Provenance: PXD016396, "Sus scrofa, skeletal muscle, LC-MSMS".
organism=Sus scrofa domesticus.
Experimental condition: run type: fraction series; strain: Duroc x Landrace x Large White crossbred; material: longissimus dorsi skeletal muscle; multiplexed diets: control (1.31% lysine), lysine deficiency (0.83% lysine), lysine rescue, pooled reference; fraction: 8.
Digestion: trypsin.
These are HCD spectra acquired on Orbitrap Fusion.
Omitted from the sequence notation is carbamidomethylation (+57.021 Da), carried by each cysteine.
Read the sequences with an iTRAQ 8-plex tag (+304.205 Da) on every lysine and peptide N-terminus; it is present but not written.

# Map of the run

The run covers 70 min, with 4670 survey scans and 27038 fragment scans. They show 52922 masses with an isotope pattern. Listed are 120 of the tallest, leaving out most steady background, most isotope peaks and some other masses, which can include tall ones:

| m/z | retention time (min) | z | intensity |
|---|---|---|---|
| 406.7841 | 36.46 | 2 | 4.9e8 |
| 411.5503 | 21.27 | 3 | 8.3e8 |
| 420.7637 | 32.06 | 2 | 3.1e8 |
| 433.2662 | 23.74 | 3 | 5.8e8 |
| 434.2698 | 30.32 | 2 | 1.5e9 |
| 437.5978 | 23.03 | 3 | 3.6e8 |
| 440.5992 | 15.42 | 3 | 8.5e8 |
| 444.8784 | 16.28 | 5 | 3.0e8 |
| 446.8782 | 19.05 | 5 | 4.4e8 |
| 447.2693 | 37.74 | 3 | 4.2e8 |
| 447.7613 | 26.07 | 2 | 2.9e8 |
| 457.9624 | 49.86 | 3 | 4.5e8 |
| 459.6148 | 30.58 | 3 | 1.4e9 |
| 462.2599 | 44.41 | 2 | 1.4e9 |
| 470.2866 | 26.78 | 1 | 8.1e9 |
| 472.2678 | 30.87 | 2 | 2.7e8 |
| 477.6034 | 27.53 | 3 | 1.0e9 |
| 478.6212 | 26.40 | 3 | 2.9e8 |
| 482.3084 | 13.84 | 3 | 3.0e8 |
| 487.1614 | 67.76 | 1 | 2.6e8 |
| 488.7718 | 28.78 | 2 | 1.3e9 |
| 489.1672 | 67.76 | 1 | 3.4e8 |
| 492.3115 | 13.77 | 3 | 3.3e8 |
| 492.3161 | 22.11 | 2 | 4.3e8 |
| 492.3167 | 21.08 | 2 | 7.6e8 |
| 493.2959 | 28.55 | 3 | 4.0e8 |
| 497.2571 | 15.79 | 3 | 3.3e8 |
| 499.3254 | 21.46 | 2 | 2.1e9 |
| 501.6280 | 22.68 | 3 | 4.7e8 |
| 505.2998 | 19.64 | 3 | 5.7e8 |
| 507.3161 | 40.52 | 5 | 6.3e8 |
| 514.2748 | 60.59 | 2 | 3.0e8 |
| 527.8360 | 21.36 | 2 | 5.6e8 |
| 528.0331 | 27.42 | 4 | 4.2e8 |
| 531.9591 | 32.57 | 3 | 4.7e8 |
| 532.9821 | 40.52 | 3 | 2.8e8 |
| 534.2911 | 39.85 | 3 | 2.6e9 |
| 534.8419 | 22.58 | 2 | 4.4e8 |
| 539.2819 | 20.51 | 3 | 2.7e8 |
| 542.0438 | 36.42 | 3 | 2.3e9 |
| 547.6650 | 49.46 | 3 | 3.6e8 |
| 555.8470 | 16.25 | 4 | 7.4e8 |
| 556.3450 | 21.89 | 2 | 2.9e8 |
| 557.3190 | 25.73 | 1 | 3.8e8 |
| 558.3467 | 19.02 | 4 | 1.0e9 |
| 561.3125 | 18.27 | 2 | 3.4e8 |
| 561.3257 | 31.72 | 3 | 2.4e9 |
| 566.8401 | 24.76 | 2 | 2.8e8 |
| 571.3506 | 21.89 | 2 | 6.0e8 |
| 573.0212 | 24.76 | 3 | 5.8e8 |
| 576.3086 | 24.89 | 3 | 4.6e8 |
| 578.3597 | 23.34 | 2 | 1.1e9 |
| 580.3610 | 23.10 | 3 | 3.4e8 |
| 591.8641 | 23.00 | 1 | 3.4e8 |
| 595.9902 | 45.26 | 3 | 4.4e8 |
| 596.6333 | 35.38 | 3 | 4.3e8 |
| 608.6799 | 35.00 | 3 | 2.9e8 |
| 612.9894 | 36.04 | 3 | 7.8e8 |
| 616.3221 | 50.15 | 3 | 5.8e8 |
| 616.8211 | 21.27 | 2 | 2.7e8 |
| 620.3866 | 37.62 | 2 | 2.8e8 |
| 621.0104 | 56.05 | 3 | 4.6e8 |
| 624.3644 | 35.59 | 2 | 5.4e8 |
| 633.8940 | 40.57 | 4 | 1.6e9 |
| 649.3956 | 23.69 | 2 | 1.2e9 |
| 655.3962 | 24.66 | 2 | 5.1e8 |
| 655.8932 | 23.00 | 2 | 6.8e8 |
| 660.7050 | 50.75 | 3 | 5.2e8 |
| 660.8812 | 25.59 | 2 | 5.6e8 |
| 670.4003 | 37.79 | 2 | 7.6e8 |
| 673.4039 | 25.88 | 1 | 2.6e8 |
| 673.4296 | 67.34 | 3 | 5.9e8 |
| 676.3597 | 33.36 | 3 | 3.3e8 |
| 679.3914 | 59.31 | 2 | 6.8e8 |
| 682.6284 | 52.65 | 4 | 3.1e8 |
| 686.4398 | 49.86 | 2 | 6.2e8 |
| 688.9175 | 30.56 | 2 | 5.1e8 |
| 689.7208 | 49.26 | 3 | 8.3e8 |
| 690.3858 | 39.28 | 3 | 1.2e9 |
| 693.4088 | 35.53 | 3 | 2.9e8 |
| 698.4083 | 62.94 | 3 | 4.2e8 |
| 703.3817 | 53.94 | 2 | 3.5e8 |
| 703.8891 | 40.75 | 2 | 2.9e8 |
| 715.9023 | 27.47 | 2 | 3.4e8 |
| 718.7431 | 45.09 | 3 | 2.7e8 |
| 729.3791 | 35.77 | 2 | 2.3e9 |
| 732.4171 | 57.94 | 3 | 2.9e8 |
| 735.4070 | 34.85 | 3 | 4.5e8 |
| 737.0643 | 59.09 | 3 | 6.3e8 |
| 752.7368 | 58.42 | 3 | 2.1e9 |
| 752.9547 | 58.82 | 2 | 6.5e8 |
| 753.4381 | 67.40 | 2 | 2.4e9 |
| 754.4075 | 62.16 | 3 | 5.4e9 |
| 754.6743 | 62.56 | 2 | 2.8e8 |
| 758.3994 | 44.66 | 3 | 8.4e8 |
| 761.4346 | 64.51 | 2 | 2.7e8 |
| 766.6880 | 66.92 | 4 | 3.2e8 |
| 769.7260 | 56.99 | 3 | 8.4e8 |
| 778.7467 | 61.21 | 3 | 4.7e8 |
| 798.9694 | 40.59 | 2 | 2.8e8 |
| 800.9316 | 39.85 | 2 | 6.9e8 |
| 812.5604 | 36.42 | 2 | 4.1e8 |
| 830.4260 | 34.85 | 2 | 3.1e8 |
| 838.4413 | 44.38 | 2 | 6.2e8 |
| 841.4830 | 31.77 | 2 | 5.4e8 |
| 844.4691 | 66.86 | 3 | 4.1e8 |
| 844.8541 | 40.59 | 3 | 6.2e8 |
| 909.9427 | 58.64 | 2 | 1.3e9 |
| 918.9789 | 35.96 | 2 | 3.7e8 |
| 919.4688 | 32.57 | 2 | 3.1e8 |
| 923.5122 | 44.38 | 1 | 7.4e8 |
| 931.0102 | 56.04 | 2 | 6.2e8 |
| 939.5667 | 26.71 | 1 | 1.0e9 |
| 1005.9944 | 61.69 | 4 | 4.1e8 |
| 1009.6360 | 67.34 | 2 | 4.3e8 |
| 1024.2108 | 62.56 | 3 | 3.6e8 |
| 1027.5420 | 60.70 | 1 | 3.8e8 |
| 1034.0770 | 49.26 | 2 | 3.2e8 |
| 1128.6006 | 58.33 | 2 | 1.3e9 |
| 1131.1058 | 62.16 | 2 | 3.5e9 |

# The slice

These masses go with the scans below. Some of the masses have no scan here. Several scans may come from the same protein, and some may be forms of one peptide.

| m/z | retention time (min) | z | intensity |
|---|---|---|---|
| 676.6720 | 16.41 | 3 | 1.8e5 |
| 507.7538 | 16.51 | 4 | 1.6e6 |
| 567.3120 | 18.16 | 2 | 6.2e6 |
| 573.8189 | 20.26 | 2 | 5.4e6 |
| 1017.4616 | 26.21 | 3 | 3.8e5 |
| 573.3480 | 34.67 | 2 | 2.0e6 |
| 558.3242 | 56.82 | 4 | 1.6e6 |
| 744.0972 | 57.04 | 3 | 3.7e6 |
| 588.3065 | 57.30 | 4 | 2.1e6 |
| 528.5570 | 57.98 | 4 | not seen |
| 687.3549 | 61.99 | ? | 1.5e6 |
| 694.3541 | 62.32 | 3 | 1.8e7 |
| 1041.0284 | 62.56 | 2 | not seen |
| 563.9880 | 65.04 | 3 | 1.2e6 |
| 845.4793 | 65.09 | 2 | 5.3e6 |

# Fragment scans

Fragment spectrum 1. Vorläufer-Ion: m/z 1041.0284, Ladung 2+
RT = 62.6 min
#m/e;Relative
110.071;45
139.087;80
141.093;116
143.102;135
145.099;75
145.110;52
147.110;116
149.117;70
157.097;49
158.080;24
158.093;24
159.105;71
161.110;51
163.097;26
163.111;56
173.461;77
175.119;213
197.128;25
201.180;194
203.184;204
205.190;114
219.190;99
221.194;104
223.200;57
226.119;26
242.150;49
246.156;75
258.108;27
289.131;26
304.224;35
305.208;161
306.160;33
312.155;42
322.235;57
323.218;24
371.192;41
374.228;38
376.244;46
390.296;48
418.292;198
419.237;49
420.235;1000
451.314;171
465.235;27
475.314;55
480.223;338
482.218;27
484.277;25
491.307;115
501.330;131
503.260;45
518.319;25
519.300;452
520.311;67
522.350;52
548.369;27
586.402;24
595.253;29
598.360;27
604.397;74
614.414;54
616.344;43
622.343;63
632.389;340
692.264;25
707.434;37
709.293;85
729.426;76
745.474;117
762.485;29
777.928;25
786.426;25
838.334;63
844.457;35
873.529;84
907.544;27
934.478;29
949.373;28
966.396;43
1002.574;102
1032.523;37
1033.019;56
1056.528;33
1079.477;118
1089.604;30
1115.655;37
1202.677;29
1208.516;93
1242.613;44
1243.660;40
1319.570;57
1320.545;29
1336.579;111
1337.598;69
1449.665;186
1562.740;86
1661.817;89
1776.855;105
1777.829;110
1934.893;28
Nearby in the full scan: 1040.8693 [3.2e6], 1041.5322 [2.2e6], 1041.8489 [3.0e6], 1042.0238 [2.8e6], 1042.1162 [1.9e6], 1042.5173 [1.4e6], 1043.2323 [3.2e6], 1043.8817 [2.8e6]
Assignment: DVILQELQENDSSMR
Est. probability: 0.99
Could also be: none found
Labelled peaks: y1+ at 175.12; y2+ at 306.16; y4+ at 480.22; y5+ at 595.25; y6+ at 709.29; y7+ at 838.33; y8+ at 966.40; y9+ at 1079.48; y10+ at 1208.52; y11+ at 1336.58; y12+ at 1449.67; y13+ at 1562.74; y14+ at 1661.82; b1+ at 420.24; b2+ at 519.30; b3+ at 632.39; b4+ at 745.47; b5+ at 873.53; b6+ at 1002.57; b7+ at 1115.66; y1-NH3+ at 158.09; y2-NH3+ at 289.13; y6-NH3+ at 692.26; y8-NH3+ at 949.37; y11-NH3+ at 1319.57; a2+ at 491.31; a3+ at 604.40; precursor-NH3++ at 1032.52; internal LQ at 242.15; internal QE at 258.11; internal LQE at 371.19; internal ILQE at 484.28; precursor-NH3++ M+1 at 1033.02

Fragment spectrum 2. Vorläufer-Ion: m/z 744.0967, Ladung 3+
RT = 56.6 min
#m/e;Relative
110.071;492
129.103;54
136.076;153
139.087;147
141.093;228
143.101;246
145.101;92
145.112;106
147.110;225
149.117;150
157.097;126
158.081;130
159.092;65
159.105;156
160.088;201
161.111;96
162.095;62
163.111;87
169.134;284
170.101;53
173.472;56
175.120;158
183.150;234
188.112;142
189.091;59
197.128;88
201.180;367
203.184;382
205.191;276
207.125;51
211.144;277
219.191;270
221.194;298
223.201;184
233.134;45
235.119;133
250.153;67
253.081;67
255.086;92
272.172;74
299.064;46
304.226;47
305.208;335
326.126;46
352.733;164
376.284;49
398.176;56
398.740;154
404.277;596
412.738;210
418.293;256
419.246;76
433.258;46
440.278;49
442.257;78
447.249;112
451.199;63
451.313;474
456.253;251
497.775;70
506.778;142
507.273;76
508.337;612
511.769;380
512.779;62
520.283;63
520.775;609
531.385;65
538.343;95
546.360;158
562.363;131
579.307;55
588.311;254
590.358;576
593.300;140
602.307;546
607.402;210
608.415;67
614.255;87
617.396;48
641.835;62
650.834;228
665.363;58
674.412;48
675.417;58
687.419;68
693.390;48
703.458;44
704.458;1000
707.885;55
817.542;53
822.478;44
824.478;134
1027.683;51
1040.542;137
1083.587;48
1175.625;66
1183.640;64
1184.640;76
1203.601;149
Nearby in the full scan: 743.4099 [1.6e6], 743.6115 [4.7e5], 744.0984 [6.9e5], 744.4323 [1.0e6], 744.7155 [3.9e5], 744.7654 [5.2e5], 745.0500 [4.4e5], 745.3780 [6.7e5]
Assignment: VWPHSEYPLIPVGK
Est. probability: 0.99
Could also be: none found
Labelled peaks: y1+ at 451.31; y2+ at 508.34; y3+ at 607.40; y4+ at 704.46; y4++ at 352.73; y5+ at 817.54; y7+ at 1027.68; b1+ at 404.28; b2+ at 590.36; b4++ at 412.74; b5++ at 456.25; b6+ at 1040.54; b6++ at 520.78; b7+ at 1203.60; b7++ at 602.31; b8++ at 650.83; b5-H2O++ at 447.25; b6-H2O++ at 511.77; b7-H2O++ at 593.30; a1+ at 376.28; a2+ at 562.36; internal VG-CO at 129.10; internal VG at 157.10; internal PV-CO at 169.13; internal PL-CO at 183.15; internal PV at 197.13; internal PH-CO at 207.13; internal PL at 211.14; internal PH at 235.12; internal PHSEY at 614.26; Imm-H at 110.07; Imm-Y at 136.08; Imm-W at 159.09

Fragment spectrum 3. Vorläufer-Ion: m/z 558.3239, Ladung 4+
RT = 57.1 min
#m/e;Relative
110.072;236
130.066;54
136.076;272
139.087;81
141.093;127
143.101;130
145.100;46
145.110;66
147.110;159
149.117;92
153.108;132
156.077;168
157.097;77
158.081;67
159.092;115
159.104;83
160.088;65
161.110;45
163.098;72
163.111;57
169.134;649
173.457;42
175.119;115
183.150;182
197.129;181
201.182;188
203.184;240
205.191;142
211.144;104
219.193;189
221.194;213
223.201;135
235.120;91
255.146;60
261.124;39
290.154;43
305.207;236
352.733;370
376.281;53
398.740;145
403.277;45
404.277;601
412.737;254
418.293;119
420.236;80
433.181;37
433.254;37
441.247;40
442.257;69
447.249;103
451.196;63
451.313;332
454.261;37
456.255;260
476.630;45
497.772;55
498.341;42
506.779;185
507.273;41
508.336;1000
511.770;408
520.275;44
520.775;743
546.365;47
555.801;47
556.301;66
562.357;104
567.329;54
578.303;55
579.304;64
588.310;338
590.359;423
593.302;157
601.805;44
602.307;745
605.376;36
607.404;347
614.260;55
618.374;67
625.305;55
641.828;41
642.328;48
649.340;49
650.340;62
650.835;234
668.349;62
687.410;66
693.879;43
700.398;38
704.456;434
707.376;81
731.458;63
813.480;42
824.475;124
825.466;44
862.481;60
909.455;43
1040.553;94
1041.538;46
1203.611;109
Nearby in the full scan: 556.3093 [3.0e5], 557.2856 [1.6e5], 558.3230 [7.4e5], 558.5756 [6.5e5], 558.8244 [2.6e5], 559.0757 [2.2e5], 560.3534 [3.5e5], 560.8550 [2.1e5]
The same neutral mass as scan 2, in a different charge state. The peaks in common include that scan's b7+, b7++, b8++, y1+, y2+, y3+, y4+ and y4++.
Assignment: VWPHSEYPLIPVGK
Est. probability: 0.99
Could also be: none found
Labelled peaks: y1+ at 451.31; y2+ at 508.34; y3+ at 607.40; y4+ at 704.46; y4++ at 352.73; b1+ at 404.28; b2+ at 590.36; b3+ at 687.41; b4+ at 824.48; b4++ at 412.74; b5++ at 456.26; b6+ at 1040.55; b6++ at 520.78; b7+ at 1203.61; b7++ at 602.31; b8++ at 650.84; b9++ at 707.38; b5-H2O++ at 447.25; b6-H2O++ at 511.77; b7-H2O++ at 593.30; b8-H2O++ at 641.83; a1+ at 376.28; a2+ at 562.36; internal VG at 157.10; internal PV-CO at 169.13; internal PL-CO at 183.15; internal PV at 197.13; internal PL at 211.14; internal PH at 235.12; internal YP at 261.12; Imm-H at 110.07; Imm-Y at 136.08; Imm-W at 159.09; b8-H2O++ M+1 at 642.33

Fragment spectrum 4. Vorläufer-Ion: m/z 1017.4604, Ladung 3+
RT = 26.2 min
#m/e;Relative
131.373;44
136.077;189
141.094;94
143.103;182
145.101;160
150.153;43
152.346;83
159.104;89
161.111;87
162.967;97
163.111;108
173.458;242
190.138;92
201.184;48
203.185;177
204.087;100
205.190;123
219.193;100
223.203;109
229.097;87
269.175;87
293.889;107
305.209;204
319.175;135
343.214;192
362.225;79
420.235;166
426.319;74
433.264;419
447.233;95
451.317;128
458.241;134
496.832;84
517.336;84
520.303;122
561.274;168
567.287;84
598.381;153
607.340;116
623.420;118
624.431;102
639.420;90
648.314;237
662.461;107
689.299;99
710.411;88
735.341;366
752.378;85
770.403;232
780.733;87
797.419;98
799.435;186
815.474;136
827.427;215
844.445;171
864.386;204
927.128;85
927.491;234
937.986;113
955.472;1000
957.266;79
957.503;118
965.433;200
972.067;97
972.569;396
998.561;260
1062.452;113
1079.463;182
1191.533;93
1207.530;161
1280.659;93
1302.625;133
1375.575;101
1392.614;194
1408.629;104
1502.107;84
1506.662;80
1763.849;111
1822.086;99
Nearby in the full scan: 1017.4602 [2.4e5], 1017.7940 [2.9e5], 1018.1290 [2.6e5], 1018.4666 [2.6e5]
Assignment: QSSYGQPSYNNQGQQNTESSGGQSGR
Est. probability: 0.99
Could also be: none found
Labelled peaks: y3+ at 319.18; y4+ at 447.23; y6+ at 561.27; y7+ at 648.31; y8+ at 735.34; y9+ at 864.39; y10+ at 965.43; y11+ at 1079.46; y12+ at 1207.53; y14+ at 1392.61; b1+ at 433.26; b2+ at 520.30; b3+ at 607.34; b4+ at 770.40; b5+ at 827.43; b6+ at 955.47; b9+ at 1302.63; y11-NH3+ at 1062.45; y14-NH3+ at 1375.58; b4-H2O+ at 752.38; a6+ at 927.49; Imm-Y at 136.08

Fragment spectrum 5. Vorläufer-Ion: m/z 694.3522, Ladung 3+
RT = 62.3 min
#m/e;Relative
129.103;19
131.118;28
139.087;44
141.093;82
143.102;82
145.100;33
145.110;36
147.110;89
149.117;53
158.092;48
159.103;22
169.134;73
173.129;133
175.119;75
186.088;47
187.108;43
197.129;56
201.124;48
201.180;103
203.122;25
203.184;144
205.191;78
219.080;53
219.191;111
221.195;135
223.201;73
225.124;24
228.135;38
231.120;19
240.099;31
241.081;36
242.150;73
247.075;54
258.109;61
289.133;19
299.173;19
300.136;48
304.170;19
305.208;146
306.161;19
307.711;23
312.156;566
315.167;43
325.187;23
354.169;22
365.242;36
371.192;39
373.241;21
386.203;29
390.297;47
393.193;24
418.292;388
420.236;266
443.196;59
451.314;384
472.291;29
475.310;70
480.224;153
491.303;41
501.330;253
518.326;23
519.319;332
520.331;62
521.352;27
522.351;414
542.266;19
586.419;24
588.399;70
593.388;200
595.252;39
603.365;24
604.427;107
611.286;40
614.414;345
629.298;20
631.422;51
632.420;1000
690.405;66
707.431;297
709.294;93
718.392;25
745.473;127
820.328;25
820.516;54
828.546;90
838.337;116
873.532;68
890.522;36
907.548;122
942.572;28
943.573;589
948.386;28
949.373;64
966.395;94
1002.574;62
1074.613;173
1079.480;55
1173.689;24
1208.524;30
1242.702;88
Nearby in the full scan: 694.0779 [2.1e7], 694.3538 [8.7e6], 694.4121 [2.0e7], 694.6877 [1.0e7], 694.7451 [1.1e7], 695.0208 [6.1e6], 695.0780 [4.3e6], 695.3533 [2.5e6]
The same neutral mass as scan 1, at another charge and at about the same time. Recurring here: that scan's y2+, y4+, y5+, y6+, y7+, y8+, y9+ and y10+.
Assignment: DVILQELQENDSSMR
Est. probability: 0.90
Could also be: none found
Labelled peaks: y1+ at 175.12; y2+ at 306.16; y3+ at 393.19; y4+ at 480.22; y5+ at 595.25; y6+ at 709.29; y7+ at 838.34; y8+ at 966.40; y9+ at 1079.48; y10+ at 1208.52; b1+ at 420.24; b4+ at 745.47; b5+ at 873.53; b6+ at 1002.57; y1-NH3+ at 158.09; y2-NH3+ at 289.13; y7-H2O+ at 820.33; y8-H2O+ at 948.39; y8-NH3+ at 949.37
Another precursor seems to contribute: ITIPVDMVSINAAK (3+, m/z 694.08): y4+ at 707.43; y5+ at 820.52; b5+ at 828.55; y6+ at 907.55; b6+ at 943.57; b7+ at 1074.61; b8+ at 1173.69

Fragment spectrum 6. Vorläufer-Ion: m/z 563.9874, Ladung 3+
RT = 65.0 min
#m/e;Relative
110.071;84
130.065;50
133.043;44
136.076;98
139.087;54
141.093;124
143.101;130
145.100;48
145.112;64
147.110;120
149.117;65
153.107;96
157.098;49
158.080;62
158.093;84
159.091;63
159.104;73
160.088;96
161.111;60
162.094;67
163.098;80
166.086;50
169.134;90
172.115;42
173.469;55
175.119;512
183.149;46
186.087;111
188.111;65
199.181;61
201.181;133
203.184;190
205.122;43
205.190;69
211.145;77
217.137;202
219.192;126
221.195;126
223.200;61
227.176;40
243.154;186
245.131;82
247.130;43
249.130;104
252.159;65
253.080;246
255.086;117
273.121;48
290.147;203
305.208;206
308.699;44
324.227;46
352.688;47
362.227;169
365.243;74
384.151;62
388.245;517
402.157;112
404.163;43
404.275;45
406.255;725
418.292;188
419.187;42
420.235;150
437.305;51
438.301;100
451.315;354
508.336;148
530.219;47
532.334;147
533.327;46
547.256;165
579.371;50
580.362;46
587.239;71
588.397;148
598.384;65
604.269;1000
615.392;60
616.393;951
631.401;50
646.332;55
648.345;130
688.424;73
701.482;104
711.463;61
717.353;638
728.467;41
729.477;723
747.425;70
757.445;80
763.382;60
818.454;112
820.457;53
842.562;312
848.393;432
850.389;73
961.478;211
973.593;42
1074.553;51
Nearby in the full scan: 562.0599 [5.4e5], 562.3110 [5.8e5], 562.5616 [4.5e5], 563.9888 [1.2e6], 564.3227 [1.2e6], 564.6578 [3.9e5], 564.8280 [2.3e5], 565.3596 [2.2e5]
Assignment: TPLLLMLGQEDR
Est. probability: 0.99
Could also be: none found
Labelled peaks: y1+ at 175.12; y2+ at 290.15; y3+ at 419.19; y4+ at 547.26; y5+ at 604.27; y6+ at 717.35; y7+ at 848.39; y8+ at 961.48; y9+ at 1074.55; b1+ at 406.26; b3+ at 616.39; b4+ at 729.48; b5+ at 842.56; b6+ at 973.59; y1-NH3+ at 158.09; y2-NH3+ at 273.12; y3-NH3+ at 402.16; y4-NH3+ at 530.22; y5-NH3+ at 587.24; b3-H2O+ at 598.38; b4-H2O+ at 711.46; a3+ at 588.40; a4+ at 701.48; internal PL-CO at 183.15; internal GQ at 186.09; internal LL-CO at 199.18; internal PL at 211.15; internal LM-CO at 217.14; internal LL at 227.18; internal LM at 245.13; internal PLL at 324.23

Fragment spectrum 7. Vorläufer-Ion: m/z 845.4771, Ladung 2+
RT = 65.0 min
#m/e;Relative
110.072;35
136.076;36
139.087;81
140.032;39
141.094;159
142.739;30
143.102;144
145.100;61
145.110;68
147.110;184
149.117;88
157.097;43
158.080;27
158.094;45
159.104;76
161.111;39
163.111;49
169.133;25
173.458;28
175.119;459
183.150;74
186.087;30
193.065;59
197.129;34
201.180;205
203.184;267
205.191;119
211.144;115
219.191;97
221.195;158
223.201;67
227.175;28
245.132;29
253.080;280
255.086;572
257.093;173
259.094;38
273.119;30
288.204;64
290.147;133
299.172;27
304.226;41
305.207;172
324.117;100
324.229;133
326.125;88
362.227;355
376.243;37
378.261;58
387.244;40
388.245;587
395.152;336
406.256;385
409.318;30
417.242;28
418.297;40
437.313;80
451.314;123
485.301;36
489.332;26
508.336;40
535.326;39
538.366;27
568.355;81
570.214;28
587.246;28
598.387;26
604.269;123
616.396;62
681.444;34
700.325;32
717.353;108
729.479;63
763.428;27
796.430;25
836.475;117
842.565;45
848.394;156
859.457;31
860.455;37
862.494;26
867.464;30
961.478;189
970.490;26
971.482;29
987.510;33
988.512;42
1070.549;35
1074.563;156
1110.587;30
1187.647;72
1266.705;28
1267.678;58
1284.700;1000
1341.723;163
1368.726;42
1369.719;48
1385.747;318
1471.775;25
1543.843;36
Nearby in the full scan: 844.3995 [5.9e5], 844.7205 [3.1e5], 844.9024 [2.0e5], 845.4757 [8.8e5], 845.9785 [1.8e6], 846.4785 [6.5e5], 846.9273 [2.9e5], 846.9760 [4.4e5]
The same neutral mass as scan 6, at another charge and at about the same time. Shared peaks include scan 6's b5+, y1+, y2+, y5+, y6+, y7+, y8+ and y9+.
Assignment: TPLLLMLGQEDR
Est. probability: 0.99
Could also be: none found
Labelled peaks: y1+ at 175.12; y2+ at 290.15; y5+ at 604.27; y6+ at 717.35; y7+ at 848.39; y8+ at 961.48; y9+ at 1074.56; y10+ at 1187.65; y11+ at 1284.70; b1+ at 406.26; b3+ at 616.40; b4+ at 729.48; b5+ at 842.57; y1-NH3+ at 158.09; y2-NH3+ at 273.12; y5-NH3+ at 587.25; y6-NH3+ at 700.33; y11-NH3+ at 1267.68; b2-H2O+ at 485.30; b3-H2O+ at 598.39; precursor-H2O++ at 836.48; internal LGQ at 299.17; internal PLL at 324.23; internal PLLL at 437.31; internal PLLLM at 568.36

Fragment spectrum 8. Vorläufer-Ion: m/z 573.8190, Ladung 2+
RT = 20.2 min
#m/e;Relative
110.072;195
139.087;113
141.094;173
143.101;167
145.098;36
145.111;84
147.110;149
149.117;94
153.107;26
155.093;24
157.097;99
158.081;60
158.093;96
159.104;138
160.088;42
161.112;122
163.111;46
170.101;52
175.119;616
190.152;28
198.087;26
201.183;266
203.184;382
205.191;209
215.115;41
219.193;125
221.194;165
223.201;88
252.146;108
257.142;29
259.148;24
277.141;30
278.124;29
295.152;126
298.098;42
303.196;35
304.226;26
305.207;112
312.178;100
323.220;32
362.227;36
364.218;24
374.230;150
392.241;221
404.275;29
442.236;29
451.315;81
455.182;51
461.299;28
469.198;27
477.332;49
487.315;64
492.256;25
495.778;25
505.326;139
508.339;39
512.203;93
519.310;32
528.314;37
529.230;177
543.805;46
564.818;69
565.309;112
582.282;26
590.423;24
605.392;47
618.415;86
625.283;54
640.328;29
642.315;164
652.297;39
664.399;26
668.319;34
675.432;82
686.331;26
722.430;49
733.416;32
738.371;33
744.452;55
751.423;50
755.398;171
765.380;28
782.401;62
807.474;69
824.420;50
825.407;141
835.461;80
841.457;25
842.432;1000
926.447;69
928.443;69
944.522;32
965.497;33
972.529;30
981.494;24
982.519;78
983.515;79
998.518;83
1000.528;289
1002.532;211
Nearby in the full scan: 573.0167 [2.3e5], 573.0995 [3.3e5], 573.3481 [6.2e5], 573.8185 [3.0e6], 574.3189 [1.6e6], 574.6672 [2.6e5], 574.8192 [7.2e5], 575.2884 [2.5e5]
Assignment: SLLGCHR
Est. probability: 0.99
Could also be: none found
Labelled peaks: y1+ at 175.12; y2+ at 312.18; y4+ at 529.23; y5+ at 642.32; y6+ at 755.40; b1+ at 392.24; b2+ at 505.33; b3+ at 618.42; b4+ at 675.43; b5+ at 835.46; b6+ at 972.53; y1-NH3+ at 158.09; y2-NH3+ at 295.15; y3-NH3+ at 455.18; y4-NH3+ at 512.20; y5-NH3+ at 625.28; y6-NH3+ at 738.37; b2-H2O+ at 487.32; a2+ at 477.33; a3+ at 590.42; a5+ at 807.47; precursor-H2O++ at 564.82; precursor-NH3++ at 565.31; Imm-H at 110.07

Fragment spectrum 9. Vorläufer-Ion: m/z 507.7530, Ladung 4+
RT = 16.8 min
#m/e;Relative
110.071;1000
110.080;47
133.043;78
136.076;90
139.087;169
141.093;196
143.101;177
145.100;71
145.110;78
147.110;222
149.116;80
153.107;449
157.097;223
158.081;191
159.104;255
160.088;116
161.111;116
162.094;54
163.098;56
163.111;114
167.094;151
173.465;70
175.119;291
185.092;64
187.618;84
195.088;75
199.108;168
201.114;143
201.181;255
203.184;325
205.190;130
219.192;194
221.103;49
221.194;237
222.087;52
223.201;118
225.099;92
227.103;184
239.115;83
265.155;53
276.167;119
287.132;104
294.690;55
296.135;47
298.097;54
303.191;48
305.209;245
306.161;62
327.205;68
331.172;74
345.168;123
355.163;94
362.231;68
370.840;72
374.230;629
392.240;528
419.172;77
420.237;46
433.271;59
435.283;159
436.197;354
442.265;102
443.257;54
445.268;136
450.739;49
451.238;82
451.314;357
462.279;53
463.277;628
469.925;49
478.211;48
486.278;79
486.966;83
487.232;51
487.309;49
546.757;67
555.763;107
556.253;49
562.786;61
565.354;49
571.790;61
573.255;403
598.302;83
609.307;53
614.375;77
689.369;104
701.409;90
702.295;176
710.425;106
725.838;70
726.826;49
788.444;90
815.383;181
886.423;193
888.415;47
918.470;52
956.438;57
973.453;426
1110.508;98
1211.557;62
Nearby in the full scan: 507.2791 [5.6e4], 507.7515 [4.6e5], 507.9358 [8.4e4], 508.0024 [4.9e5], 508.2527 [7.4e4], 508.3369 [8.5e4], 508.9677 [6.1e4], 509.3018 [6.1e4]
Assignment: SAPEQTHSALEHCTR
Est. probability: 0.99
Could also be: none found
Labelled peaks: y1+ at 175.12; y2+ at 276.17; y3+ at 436.20; y4+ at 573.26; y4++ at 287.13; y5+ at 702.30; y6+ at 815.38; y7+ at 886.42; y8+ at 973.45; y8++ at 487.23; y9+ at 1110.51; y9++ at 555.76; y9+++ at 370.84; y10+ at 1211.56; b1+ at 392.24; b2+ at 463.28; b4+ at 689.37; b6+ at 918.47; b8++ at 571.79; y3-NH3+ at 419.17; y8-NH3+ at 956.44; y9-H2O++ at 546.76; y12-H2O++ at 725.84; b2-H2O+ at 445.27; b8-H2O++ at 562.79; b9-H2O++ at 598.30; a2+ at 435.28; internal HSA at 296.14; internal PEQ at 355.16; Imm-H at 110.07; Imm-C(cam) at 133.04

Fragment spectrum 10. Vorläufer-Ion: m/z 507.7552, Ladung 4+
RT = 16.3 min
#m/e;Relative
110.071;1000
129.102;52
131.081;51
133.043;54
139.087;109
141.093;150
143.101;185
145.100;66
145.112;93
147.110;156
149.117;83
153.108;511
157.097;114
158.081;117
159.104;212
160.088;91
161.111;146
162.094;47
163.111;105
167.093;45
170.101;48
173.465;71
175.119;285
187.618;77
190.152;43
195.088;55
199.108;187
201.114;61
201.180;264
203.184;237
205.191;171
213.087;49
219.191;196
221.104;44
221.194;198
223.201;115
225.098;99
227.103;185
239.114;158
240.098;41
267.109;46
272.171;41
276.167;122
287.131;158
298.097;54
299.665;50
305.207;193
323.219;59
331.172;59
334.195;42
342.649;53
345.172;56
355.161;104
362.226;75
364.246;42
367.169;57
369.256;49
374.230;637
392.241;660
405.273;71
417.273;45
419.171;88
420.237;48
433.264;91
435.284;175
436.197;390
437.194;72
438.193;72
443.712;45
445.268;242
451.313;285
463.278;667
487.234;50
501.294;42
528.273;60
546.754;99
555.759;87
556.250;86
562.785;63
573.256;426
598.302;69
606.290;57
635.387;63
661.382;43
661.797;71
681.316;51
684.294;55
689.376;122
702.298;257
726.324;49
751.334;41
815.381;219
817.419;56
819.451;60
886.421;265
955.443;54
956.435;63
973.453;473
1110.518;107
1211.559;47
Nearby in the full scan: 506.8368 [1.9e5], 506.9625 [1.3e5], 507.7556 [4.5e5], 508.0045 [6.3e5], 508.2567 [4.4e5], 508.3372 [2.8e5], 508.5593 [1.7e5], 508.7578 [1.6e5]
Same precursor as scan 9 and at about the same time. The peaks in common include scan 9's y5+, y6+, y7+, y8+, y8++, y9+, y9++ and y10+.
Assignment: SAPEQTHSALEHCTR
Est. probability: 0.90
Could also be: none found
Labelled peaks: y1+ at 175.12; y2+ at 276.17; y3+ at 436.20; y4+ at 573.26; y4++ at 287.13; y5+ at 702.30; y6+ at 815.38; y7+ at 886.42; y7++ at 443.71; y8+ at 973.45; y8++ at 487.23; y9+ at 1110.52; y9++ at 555.76; y10+ at 1211.56; y10++ at 606.29; b1+ at 392.24; b2+ at 463.28; b4+ at 689.38; b7++ at 528.27; y3-NH3+ at 419.17; y5-H2O+ at 684.29; y5-H2O++ at 342.65; y8-H2O+ at 955.44; y8-NH3+ at 956.44; y9-H2O++ at 546.75; y11-NH3++ at 661.80; y12-NH3++ at 726.32; b2-H2O+ at 445.27; b8-H2O++ at 562.79; b9-H2O++ at 598.30; a1+ at 364.25; a2+ at 435.28; a4+ at 661.38; internal PE-CO at 199.11; internal TH-H2O at 221.10; internal HS at 225.10; internal PE at 227.10; internal TH at 239.11; internal EH at 267.11; internal HC at 298.10; internal PEQ at 355.16; Imm-H at 110.07; Imm-C(cam) at 133.04

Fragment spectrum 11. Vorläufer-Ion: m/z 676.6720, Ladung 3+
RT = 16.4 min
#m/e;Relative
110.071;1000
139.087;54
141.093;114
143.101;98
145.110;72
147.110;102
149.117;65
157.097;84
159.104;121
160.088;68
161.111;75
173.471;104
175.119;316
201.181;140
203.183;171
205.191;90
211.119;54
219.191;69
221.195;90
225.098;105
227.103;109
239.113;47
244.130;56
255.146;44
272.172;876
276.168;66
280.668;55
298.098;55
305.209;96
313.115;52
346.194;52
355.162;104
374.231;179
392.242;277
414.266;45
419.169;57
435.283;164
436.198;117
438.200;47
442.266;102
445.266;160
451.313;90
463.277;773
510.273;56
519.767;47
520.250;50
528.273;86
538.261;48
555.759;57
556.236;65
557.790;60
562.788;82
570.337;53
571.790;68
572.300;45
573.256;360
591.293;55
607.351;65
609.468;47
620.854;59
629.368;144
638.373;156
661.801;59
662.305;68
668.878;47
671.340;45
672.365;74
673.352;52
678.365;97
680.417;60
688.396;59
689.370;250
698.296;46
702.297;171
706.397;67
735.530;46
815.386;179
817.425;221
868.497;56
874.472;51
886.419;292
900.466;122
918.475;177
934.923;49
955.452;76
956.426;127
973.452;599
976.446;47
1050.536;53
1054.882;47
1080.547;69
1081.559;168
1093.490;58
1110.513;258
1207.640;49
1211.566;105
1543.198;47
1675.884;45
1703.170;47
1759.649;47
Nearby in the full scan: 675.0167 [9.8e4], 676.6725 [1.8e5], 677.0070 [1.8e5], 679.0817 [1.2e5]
The same neutral mass as scan 10, at another charge and at about the same time. Shared peaks include that scan's y4+, y5+, y6+, y7+, y8+, y9+, y9++ and y10+.
Assignment: SAPEQTHSALEHCTR
Est. probability: 0.90
Could also be: none found
Labelled peaks: y1+ at 175.12; y2+ at 276.17; y3+ at 436.20; y4+ at 573.26; y5+ at 702.30; y6+ at 815.39; y7+ at 886.42; y8+ at 973.45; y9+ at 1110.51; y9++ at 555.76; y10+ at 1211.57; b1+ at 392.24; b2+ at 463.28; b4+ at 689.37; b5+ at 817.43; b6+ at 918.48; b7++ at 528.27; b8++ at 571.79; y3-NH3+ at 419.17; y4-NH3+ at 556.24; y8-H2O+ at 955.45; y8-NH3+ at 956.43; y9-NH3+ at 1093.49; y11-NH3++ at 661.80; b2-H2O+ at 445.27; b6-H2O+ at 900.47; b7-NH3++ at 519.77; b8-H2O++ at 562.79; a2+ at 435.28; internal TH-CO at 211.12; internal HS at 225.10; internal PE at 227.10; internal TH at 239.11; internal HC at 298.10; internal PEQ at 355.16; Imm-H at 110.07; y11-NH3++ M+1 at 662.31

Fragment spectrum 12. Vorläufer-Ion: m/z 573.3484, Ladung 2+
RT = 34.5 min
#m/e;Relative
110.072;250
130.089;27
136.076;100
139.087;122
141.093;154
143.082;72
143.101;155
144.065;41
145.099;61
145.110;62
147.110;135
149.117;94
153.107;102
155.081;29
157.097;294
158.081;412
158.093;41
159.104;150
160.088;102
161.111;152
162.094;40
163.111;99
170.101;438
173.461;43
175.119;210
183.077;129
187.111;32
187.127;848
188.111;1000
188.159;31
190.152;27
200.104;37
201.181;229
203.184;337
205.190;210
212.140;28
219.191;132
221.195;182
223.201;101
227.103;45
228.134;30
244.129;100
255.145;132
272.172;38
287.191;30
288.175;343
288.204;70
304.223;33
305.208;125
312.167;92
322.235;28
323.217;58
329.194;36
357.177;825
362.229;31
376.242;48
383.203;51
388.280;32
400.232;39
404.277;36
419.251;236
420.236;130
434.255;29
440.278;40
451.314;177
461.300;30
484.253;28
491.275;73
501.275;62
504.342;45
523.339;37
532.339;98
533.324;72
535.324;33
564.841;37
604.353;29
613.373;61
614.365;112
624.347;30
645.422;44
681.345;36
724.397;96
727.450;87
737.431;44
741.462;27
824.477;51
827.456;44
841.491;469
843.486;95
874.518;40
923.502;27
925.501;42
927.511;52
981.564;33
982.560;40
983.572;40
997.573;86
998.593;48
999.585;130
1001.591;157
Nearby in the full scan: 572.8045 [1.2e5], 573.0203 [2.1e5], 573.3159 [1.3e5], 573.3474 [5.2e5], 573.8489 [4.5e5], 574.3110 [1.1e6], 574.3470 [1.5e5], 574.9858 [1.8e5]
Assignment: NILTAGPR
Est. probability: 0.90
Could also be: none found
Labelled peaks: y1+ at 175.12; y2+ at 272.17; y3+ at 329.19; y4+ at 400.23; y5+ at 501.28; y6+ at 614.37; y7+ at 727.45; b1+ at 419.25; b2+ at 532.34; b3+ at 645.42; b6+ at 874.52; y1-NH3+ at 158.09; y2-NH3+ at 255.15; y3-NH3+ at 312.17; y4-NH3+ at 383.20; y5-NH3+ at 484.25; a2+ at 504.34; precursor-NH3++ at 564.84

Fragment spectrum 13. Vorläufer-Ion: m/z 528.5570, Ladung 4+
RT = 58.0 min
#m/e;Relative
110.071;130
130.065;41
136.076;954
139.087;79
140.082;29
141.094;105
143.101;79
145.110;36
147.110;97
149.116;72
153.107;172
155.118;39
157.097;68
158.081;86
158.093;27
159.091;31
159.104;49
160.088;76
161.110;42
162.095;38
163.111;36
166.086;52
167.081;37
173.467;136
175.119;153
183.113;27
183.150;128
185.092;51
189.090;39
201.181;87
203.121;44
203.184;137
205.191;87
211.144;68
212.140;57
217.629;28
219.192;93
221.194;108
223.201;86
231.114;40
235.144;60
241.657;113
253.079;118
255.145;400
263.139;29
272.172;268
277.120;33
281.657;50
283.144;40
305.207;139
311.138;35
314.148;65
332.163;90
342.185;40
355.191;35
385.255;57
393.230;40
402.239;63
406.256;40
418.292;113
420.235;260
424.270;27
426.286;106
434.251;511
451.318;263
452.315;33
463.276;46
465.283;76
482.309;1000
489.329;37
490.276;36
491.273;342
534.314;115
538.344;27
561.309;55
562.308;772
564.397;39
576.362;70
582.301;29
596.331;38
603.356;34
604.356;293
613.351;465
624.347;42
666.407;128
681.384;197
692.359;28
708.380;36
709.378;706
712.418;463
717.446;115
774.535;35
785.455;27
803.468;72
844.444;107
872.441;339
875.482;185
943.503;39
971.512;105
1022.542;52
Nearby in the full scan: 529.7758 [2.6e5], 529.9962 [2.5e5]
Assignment: DAILFPSFIHSQK
Est. probability: 0.85
Could also be: another sequence or form (0.15)
Labelled peaks: y1+ at 451.32; y3+ at 666.41; y4+ at 803.47; y4++ at 402.24; y8++ at 624.35; b1+ at 420.24; b2+ at 491.27; b3+ at 604.36; b4+ at 717.45; y4-H2O+ at 785.46; y4-H2O++ at 393.23; a2+ at 463.28; a3+ at 576.36; Imm-H at 110.07

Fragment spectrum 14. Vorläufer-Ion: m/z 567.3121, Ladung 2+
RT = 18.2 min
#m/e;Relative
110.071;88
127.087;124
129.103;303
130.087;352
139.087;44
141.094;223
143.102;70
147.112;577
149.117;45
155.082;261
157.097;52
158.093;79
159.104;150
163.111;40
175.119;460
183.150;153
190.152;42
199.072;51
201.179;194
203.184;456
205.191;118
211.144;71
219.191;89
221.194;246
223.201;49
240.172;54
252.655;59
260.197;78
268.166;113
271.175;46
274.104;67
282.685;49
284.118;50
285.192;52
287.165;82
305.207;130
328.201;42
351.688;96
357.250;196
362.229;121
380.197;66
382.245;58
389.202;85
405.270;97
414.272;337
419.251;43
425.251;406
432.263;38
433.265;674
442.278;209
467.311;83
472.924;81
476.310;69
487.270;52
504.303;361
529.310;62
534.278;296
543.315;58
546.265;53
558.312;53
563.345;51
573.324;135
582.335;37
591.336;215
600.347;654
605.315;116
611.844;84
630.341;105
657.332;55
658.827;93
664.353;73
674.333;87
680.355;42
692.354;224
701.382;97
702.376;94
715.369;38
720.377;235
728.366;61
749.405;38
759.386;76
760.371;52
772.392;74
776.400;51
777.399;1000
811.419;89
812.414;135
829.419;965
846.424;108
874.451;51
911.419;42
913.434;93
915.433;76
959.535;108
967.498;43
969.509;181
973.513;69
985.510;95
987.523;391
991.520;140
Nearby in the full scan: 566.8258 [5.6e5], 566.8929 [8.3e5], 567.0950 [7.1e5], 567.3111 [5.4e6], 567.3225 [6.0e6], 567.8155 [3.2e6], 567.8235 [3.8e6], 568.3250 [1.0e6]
Assignment: GGDASPGLR
Est. probability: 0.99
Could also be: none found
Labelled peaks: y1+ at 175.12; y4+ at 442.28; y5+ at 529.31; y6+ at 600.35; y7+ at 715.37; y8+ at 772.39; b1+ at 362.23; b2+ at 419.25; b3+ at 534.28; b4+ at 605.32; b5+ at 692.35; b7+ at 846.42; y1-NH3+ at 158.09; y2-NH3+ at 271.18; y3-NH3+ at 328.20; y4-NH3+ at 425.25; y6-H2O+ at 582.34; b5-H2O+ at 674.33; a5+ at 664.35; precursor-H2O++ at 558.31; internal PGL at 268.17; internal DAS at 274.10

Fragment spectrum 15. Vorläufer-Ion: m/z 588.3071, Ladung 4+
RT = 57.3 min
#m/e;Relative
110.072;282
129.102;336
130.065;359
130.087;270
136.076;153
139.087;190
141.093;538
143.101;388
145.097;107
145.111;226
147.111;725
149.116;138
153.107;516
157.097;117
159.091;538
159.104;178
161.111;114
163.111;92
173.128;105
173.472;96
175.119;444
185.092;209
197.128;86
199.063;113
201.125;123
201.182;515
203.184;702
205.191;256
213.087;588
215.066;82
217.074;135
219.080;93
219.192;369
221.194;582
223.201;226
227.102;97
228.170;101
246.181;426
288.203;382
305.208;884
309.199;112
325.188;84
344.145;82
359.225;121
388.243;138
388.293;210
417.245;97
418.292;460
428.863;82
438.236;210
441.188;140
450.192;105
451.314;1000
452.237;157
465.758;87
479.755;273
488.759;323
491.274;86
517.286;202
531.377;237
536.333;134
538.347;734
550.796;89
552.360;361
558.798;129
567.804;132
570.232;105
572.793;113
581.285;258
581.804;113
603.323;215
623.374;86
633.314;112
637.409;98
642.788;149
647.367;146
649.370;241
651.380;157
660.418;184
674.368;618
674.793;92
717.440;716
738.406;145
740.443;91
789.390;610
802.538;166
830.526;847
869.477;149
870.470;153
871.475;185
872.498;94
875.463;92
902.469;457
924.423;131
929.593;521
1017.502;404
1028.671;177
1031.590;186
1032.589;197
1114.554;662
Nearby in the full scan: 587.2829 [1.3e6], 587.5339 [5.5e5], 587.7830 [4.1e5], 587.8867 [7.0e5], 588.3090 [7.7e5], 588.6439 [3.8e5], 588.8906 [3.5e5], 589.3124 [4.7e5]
Assignment: FQGTHTWFWDSTTK
Est. probability: 0.65
Could also be: another sequence or form (0.35)
Labelled peaks: y1+ at 451.31; y2+ at 552.36; y4+ at 740.44; b4+ at 738.41; b5+ at 875.46; b5++ at 438.24; b6++ at 488.76; b7++ at 581.80; b6-H2O++ at 479.76; b7-H2O++ at 572.79; Imm-H at 110.07; Imm-W at 159.09

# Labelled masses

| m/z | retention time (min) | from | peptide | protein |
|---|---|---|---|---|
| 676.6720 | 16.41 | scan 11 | SAPEQTHSALEHCTR | CAT |
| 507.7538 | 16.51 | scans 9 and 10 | SAPEQTHSALEHCTR | CAT |
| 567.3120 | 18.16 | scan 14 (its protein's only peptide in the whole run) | GGDASPGLR | CARNS1 (rests on one peptide) |
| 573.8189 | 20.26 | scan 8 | SLLGCHR | HPX |
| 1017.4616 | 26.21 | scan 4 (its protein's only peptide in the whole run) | QSSYGQPSYNNQGQQNTESSGGQSGR | TATA-binding protein-associated factor 2N (A0A8D1RJC2) (rests on one peptide) |
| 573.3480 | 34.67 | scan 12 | NILTAGPR | CAT |
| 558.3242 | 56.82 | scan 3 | VWPHSEYPLIPVGK | CAT |
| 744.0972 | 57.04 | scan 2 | VWPHSEYPLIPVGK | CAT |
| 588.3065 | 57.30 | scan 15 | FQGTHTWFWDSTTK (uncertain) | HPX, if the peptide is right |
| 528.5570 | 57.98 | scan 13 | DAILFPSFIHSQK | CAT |
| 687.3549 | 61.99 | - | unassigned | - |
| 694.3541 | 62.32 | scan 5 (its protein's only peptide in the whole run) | DVILQELQENDSSMR | UQCRC1 (rests on one peptide) |
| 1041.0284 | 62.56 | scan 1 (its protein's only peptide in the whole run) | DVILQELQENDSSMR | UQCRC1 (rests on one peptide) |
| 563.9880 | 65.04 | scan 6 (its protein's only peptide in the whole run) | TPLLLMLGQEDR | APEH (rests on one peptide) |
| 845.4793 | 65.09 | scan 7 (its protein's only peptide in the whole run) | TPLLLMLGQEDR | APEH (rests on one peptide) |

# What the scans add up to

- Scans 2, 3, 9, 10, 11, 12 and 13: 4 peptides of Catalase (CAT, O62839). These scans cover residues 40-47, 157-169, 302-315 and 410-424 of its 527 residues.